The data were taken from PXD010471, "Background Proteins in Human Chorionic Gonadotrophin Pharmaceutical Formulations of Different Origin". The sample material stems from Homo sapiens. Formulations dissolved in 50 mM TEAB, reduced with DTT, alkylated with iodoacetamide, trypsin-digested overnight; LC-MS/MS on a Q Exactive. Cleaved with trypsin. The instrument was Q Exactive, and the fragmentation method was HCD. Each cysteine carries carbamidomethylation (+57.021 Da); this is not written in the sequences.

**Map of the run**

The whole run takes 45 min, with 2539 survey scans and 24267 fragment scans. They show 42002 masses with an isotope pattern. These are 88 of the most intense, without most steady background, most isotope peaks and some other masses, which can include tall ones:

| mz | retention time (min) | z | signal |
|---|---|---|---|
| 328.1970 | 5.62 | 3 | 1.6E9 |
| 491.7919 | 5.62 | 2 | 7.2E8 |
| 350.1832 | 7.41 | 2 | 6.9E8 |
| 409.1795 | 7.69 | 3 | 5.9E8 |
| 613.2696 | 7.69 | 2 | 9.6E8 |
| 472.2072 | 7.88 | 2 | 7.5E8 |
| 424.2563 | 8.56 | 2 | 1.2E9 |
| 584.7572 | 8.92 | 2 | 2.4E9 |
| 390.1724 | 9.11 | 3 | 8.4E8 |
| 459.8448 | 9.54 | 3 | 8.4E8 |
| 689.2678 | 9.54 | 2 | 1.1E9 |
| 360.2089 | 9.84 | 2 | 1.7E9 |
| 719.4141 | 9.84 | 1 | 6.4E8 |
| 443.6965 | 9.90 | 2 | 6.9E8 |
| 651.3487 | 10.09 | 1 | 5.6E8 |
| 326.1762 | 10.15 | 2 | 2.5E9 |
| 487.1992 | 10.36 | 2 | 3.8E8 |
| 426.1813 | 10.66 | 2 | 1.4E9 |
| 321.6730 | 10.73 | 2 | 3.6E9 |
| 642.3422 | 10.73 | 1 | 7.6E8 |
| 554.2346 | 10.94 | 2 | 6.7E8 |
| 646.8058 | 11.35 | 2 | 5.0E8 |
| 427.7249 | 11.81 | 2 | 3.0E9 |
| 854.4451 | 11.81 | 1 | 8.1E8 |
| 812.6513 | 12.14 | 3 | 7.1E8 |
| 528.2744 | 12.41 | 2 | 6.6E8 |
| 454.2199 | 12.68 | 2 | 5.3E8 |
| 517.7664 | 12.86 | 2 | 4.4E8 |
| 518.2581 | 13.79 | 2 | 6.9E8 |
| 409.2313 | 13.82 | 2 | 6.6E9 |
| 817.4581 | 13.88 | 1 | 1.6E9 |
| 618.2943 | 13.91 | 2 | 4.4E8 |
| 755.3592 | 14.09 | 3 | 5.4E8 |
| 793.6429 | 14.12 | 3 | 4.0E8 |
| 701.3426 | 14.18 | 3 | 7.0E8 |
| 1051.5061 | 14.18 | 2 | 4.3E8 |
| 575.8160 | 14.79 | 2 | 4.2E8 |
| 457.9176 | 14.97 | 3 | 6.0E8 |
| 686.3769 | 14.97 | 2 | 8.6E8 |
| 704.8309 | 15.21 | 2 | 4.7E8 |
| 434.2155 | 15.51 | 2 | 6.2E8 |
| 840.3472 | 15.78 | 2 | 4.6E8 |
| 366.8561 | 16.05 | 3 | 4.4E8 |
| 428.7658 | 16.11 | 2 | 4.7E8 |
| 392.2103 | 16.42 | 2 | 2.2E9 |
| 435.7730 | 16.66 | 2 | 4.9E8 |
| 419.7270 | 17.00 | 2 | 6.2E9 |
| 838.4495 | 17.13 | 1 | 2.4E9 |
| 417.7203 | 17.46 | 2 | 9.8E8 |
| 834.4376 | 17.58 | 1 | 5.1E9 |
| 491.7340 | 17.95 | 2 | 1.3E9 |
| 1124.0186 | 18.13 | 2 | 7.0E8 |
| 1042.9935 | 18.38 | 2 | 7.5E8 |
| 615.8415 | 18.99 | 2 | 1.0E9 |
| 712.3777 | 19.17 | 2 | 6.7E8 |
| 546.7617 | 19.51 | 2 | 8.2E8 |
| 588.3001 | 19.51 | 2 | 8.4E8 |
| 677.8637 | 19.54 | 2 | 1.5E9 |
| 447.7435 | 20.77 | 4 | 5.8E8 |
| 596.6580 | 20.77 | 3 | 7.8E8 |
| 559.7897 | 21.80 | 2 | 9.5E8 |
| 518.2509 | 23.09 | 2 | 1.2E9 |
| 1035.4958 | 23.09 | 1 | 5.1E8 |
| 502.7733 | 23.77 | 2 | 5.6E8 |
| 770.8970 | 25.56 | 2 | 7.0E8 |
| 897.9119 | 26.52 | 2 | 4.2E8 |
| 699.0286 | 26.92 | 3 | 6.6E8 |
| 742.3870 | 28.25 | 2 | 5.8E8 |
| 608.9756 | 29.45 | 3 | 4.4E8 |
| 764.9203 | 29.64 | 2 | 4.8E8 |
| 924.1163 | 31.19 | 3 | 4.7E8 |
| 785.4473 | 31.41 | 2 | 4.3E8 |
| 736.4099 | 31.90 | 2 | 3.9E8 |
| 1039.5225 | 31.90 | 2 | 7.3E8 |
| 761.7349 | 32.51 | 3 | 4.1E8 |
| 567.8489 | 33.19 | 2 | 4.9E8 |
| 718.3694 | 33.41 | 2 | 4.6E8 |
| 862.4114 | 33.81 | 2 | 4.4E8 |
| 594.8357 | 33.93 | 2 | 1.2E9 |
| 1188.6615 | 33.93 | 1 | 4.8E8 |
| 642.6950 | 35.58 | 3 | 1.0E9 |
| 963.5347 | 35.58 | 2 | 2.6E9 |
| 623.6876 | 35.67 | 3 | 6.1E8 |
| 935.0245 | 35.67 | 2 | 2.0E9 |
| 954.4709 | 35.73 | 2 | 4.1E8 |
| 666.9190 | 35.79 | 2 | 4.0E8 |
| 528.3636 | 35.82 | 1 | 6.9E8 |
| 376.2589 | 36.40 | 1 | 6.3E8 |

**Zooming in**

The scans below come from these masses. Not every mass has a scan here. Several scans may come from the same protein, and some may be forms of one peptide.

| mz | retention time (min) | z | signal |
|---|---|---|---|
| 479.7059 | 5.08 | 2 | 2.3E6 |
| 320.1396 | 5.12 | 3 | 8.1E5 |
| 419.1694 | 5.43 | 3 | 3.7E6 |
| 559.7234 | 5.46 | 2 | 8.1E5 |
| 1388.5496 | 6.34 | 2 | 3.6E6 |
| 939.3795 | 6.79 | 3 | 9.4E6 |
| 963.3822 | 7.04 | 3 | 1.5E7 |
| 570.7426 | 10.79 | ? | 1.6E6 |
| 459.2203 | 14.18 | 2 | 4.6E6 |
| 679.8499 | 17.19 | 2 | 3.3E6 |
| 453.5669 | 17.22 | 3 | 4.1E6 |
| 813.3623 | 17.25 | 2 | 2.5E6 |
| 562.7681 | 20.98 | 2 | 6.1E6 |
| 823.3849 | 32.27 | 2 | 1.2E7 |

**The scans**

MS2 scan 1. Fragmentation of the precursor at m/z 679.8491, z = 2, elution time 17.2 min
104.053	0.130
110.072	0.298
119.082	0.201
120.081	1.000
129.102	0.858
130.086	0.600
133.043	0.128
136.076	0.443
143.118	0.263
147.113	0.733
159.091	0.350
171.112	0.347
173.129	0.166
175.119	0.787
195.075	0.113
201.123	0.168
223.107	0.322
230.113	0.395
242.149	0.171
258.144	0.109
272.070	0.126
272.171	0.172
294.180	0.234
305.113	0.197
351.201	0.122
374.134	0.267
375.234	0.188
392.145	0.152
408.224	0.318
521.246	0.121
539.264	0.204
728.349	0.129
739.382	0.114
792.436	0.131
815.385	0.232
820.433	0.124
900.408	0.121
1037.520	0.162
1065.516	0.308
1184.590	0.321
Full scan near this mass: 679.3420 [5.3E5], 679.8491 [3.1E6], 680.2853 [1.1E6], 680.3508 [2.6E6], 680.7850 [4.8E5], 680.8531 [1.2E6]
Likeliest peptide: SYNRVTVMGGFK
Posterior probability: 99%
Also possible: n/a
Fragment annotation:
104.053 Imm-M
120.081 Imm-F
129.102 y1-H2O
130.086 y1-NH3
136.076 Imm-Y
147.113 y1
173.129 internal VT-CO
201.123 internal VT
223.107 a2
294.180 y2
351.201 y3
408.224 y4
521.246 b4
539.264 y5
739.382 y7
792.436 a7
820.433 b7
1037.520 a10
1065.516 b10

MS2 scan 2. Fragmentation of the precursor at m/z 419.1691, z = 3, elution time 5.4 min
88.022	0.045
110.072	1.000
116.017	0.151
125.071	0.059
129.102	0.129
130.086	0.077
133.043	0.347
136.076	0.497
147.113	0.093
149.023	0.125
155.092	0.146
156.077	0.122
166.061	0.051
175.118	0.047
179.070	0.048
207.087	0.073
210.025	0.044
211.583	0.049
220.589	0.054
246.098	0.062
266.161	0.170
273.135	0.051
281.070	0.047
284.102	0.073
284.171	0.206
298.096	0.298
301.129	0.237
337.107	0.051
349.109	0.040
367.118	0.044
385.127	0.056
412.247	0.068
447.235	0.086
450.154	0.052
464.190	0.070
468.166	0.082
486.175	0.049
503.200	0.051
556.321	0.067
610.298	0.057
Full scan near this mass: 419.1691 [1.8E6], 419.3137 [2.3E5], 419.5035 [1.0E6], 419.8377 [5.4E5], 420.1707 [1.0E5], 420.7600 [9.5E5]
Likeliest peptide: HCSTCYYHK
Posterior probability: 99%
Also possible: n/a
Fragment annotation:
110.072 Imm-H
129.102 y1-H2O
130.086 y1-NH3
133.043 Imm-C(cam)
136.076 Imm-Y
147.113 y1
266.161 y2-H2O
273.135 internal YH-CO
284.171 y2
298.096 b2
301.129 internal YH
367.118 b3-H2O
385.127 b3
447.235 y3
464.190 internal YYH
468.166 b4-H2O
486.175 b4
610.298 y4

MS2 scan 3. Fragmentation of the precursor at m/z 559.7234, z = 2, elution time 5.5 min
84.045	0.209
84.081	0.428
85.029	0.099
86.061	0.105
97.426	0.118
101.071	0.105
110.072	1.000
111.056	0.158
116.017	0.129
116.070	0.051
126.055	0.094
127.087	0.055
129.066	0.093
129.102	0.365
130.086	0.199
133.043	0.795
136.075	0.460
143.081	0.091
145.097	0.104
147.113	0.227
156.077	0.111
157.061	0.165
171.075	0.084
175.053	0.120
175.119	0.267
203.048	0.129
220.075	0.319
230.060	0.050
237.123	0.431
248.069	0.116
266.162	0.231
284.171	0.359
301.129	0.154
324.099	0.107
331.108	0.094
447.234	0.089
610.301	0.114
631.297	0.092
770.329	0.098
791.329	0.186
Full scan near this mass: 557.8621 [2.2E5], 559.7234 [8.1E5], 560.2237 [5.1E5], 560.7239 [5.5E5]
Compared with scan 2, the neutral mass is about 137.05 Da lighter. The two peak together, so the shorter may have broken off the longer in the ion source. Shared peaks include that scan's y1, y2, y3 and y4. Moved by the same mass: that scan's b3 to 248.069 (b2 here).
Likeliest peptide: CSTCYYHK
Posterior probability: 99%
Also possible: n/a
Fragment annotation:
84.081 Imm-K-NH3
110.072 Imm-H
129.102 y1-H2O
130.086 y1-NH3
133.043 a1
136.075 Imm-Y
147.113 y1
220.075 a2
230.060 b2-H2O
248.069 b2
266.162 y2-H2O
284.171 y2
301.129 internal YH
324.099 internal CY
331.108 b3-H2O
447.234 y3
610.301 y4
770.329 y5

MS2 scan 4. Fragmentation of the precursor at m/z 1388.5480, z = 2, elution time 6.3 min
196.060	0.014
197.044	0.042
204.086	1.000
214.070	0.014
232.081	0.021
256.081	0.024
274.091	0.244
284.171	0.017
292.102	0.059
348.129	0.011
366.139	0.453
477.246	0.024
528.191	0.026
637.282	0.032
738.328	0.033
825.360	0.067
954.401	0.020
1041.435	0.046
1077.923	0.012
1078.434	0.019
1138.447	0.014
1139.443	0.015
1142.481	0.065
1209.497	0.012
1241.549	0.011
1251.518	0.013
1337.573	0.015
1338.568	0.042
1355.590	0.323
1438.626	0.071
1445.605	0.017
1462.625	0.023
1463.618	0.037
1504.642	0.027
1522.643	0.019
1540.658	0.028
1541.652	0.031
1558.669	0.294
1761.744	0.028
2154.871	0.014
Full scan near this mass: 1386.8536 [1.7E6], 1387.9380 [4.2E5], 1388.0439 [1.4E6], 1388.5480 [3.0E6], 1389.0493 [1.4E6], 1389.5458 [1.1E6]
Likeliest peptide: NVTSESTCCVAK with an N-glycan of about 1419 Da, composition not settled, taking the precursor as the M+1 isotope peak
Posterior probability: 90%
Also possible: n/a
Fragment annotation:
204.086 ox HexNAc
366.139 ox HexHexNAc
477.246 y4
528.191 ox Hex2HexNAc
637.282 y5
738.328 y6
825.360 y7
954.401 y8
1041.435 y9
1138.447 b10
1139.443 b10 isotope
1142.481 y10
1209.497 b11
1241.549 y11
1355.590 Y0
1558.669 Y1
1761.744 Y2

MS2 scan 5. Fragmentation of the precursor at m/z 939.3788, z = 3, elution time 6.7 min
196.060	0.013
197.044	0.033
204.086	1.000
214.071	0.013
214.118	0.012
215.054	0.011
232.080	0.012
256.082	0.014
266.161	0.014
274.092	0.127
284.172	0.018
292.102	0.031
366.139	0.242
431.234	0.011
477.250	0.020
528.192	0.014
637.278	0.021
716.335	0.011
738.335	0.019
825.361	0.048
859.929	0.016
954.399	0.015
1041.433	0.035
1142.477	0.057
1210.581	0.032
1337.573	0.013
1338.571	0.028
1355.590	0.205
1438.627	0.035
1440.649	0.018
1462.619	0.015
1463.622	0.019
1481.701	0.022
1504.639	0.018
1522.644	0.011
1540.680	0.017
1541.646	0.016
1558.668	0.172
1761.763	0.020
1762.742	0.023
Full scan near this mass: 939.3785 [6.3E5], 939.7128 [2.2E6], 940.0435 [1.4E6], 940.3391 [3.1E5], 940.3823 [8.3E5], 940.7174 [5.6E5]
Likeliest peptide: NVTSESTCCVAK, glycosylated (about 1461 Da of glycan, composition uncertain)
Posterior probability: 90%
Also possible: n/a
Fragment annotation:
204.086 ox HexNAc
214.118 b2
366.139 ox HexHexNAc
477.250 y4
528.192 ox Hex2HexNAc
637.278 y5
738.335 y6
825.361 y7
954.399 y8
1041.433 y9
1142.477 y10
1355.590 Y0
1558.668 Y1
1761.763 Y2

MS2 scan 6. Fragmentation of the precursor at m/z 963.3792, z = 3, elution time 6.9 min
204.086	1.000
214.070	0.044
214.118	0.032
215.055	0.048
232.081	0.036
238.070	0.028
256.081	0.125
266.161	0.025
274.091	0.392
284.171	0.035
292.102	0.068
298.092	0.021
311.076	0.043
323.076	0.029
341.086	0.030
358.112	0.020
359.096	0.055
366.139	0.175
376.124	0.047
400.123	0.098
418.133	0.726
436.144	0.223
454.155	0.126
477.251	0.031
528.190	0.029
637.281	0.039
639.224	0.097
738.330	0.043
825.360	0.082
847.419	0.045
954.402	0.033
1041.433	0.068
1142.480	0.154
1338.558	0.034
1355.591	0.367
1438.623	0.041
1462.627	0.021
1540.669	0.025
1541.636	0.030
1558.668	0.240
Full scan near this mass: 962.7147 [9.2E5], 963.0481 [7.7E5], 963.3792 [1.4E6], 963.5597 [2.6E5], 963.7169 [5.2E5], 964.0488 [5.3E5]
Likeliest peptide: NVTSESTCCVAK with an N-glycan of about 1533 Da, composition not settled
Posterior probability: 90%
Also possible: n/a
Fragment annotation:
204.086 ox HexNAc
214.118 b2
274.091 ox NeuAc-H2O
292.102 ox NeuAc
366.139 ox HexHexNAc
477.251 y4
528.190 ox Hex2HexNAc
637.281 y5
738.330 y6
825.360 y7
954.402 y8
1041.433 y9
1142.480 y10
1355.591 Y0
1558.668 Y1

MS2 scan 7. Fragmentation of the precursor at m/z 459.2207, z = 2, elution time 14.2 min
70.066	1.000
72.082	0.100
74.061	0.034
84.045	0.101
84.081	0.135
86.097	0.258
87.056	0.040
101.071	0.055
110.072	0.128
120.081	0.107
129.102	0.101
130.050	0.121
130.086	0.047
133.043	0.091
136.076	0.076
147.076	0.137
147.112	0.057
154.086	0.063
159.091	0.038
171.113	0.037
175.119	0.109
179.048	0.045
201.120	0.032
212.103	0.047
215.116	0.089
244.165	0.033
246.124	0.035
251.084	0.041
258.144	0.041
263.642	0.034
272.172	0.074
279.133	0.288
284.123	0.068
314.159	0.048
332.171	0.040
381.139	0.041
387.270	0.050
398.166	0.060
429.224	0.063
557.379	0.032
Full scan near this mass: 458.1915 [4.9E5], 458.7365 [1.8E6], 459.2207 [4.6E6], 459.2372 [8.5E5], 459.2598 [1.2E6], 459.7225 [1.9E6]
Likeliest peptide: NPDAVAAPY
Posterior probability: 40%
Also possible: something else, 60%
Fragment annotation:
70.066 Imm-P
72.082 Imm-V
87.056 a1
136.076 Imm-Y
171.113 internal AV
212.103 b2
279.133 y2
284.123 internal PDA
381.139 b4-NH3
398.166 b4

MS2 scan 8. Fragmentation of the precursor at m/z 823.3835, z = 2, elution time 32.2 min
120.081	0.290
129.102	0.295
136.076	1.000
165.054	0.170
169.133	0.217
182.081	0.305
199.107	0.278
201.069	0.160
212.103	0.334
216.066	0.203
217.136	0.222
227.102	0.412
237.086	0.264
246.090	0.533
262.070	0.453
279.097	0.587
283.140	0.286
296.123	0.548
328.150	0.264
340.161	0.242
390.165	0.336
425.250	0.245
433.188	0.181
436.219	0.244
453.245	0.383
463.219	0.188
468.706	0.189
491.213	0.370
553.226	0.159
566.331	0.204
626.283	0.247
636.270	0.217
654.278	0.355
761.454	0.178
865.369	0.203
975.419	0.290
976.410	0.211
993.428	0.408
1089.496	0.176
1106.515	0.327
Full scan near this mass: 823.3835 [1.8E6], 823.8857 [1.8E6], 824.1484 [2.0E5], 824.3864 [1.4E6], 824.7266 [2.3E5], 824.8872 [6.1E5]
Likeliest peptide: TPEYYPNAGLIMNY
Posterior probability: 99%
Also possible: n/a
Fragment annotation:
136.076 Imm-Y
182.081 y1
199.107 b2
212.103 internal PN
227.102 internal PE
246.090 internal MN
279.097 y2-NH3
283.140 internal PNA
296.123 y2
328.150 b3
340.161 internal PNAG
390.165 internal PEY
453.245 internal PNAGL
463.219 a4
491.213 b4
553.226 internal PEYY
566.331 internal PNAGLI
626.283 a5
636.270 b5-H2O
654.278 b5
865.369 b7
975.419 b9-H2O
976.410 b9-NH3
993.428 b9
1089.496 b10-NH3
1106.515 b10

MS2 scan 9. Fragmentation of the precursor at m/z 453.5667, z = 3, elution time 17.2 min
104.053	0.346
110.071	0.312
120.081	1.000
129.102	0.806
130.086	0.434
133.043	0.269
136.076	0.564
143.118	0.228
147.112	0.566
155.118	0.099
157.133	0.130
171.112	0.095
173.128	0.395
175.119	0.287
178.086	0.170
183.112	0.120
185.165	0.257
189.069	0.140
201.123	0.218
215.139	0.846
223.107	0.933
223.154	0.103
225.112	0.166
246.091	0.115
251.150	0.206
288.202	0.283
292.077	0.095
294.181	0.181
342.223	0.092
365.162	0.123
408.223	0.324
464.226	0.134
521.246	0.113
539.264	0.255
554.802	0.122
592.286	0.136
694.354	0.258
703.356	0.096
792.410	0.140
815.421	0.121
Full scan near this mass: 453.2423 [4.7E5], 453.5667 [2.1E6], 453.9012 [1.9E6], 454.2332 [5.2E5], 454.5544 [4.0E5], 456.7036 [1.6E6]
The same neutral mass as scan 1, in a different charge state and at about the same time. Shared peaks include that scan's b4, y1, y2, y4 and y5.
Likeliest peptide: SYNRVTVMGGFK
Posterior probability: 99%
Also possible: n/a
Fragment annotation:
104.053 Imm-M
120.081 Imm-F
129.102 y1-H2O
130.086 y1-NH3
136.076 Imm-Y
147.112 y1
173.128 internal VT-CO
183.112 internal VT-H2O
189.069 internal MG
201.123 internal VT
223.107 a2
246.091 internal MGG
294.181 y2
408.223 y4
521.246 b4
539.264 y5
554.802 y10²⁺
703.356 b6-H2O

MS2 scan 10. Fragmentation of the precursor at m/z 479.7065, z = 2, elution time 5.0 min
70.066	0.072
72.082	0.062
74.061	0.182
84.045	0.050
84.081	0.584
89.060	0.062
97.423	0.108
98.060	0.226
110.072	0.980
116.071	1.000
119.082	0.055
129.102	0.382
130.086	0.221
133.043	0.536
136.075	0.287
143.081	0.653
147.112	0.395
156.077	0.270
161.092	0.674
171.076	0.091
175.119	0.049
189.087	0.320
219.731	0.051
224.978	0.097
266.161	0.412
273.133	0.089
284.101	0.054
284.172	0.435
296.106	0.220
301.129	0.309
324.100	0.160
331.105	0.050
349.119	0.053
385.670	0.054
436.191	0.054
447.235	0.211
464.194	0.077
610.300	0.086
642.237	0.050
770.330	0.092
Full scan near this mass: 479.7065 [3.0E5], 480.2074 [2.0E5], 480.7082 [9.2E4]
Compared with scan 3, the neutral mass is about 160.03 Da lighter. The peaks in common include scan 3's y1, y2, y3, y4 and y5.
Likeliest peptide: STCYYHK
Posterior probability: 99%
Also possible: n/a
Fragment annotation:
74.061 Imm-T
84.081 Imm-K-NH3
110.072 Imm-H
129.102 y1-H2O
130.086 y1-NH3
133.043 Imm-C(cam)
136.075 Imm-Y
147.112 y1
161.092 a2
171.076 b2-H2O
189.087 b2
266.161 y2-H2O
273.133 internal YH-CO
284.172 y2
296.106 internal CY-CO
301.129 internal YH
324.100 internal CY
331.105 b3-H2O
349.119 b3
385.670 y5²⁺
436.191 y6²⁺
447.235 y3
464.194 internal YYH
610.300 y4
770.330 y5

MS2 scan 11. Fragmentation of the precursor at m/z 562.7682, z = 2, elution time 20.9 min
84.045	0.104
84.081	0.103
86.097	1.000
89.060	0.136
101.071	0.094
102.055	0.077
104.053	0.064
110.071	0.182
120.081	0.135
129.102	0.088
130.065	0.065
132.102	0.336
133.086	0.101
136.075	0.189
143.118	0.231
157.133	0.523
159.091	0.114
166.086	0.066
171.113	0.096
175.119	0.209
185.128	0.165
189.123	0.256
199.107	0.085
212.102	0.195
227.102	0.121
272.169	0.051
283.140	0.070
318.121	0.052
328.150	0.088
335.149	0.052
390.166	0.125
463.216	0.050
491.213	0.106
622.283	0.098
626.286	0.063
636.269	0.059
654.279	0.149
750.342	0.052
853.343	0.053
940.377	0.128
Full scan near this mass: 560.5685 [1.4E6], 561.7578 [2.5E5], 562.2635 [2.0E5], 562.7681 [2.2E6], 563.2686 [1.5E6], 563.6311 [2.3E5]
Relative to scan 8, this peptide measures about 521.23 Da lighter. The peaks in common include scan 8's b2, b3, b4 and b5.
Likeliest peptide: TPEYYPNAGL
Posterior probability: 99%
Also possible: n/a
Fragment annotation:
84.045 Imm-E-H2O
86.097 Imm-L/I
102.055 Imm-E
132.102 y1
136.075 Imm-Y
171.113 a2
189.123 y2
199.107 b2
283.140 internal PNA
328.150 b3
390.166 internal PEY
463.216 a4
491.213 b4
636.269 b5-H2O
654.279 b5

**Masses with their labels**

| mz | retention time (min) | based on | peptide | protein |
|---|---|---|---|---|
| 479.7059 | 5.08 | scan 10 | STCYYHK | CGA |
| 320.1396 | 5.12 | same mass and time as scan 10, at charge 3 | STCYYHK | CGA |
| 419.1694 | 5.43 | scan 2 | HCSTCYYHK | CGA |
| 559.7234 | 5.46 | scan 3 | CSTCYYHK | CGA |
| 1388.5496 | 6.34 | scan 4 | NVTSESTCCVAK, glycosylated (about 1419 Da of glycan, composition uncertain), taking the precursor as the M+1 isotope peak | CGA |
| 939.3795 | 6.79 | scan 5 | NVTSESTCCVAK carrying about 1461 Da of N-glycan of unsettled composition | CGA |
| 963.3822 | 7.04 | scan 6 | NVTSESTCCVAK with an N-glycan of about 1533 Da, composition not settled | CGA |
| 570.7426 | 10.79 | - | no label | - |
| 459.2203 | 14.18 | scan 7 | NPDAVAAPY (only a guess) | LPA, if the peptide is right |
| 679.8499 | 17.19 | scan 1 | SYNRVTVMGGFK | CGA |
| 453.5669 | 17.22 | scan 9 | SYNRVTVMGGFK | CGA |
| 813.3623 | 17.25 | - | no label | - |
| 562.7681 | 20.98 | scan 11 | TPEYYPNAGL | LPA |
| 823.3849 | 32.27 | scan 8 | TPEYYPNAGLIMNY | LPA |

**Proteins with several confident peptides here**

- Scans 1, 2, 3, 4, 5, 6, 9 and 10: 5 peptides of Glycoprotein hormones alpha chain (CGA, P01215). These scans cover residues 76-99 and 107-115 of its 116 residues.
- Scans 8 and 11: 2 peptides of Apolipoprotein(a) (LPA, P08519). These scans cover residues 177-190 of its 2040 residues. Scan 7 may belong here too.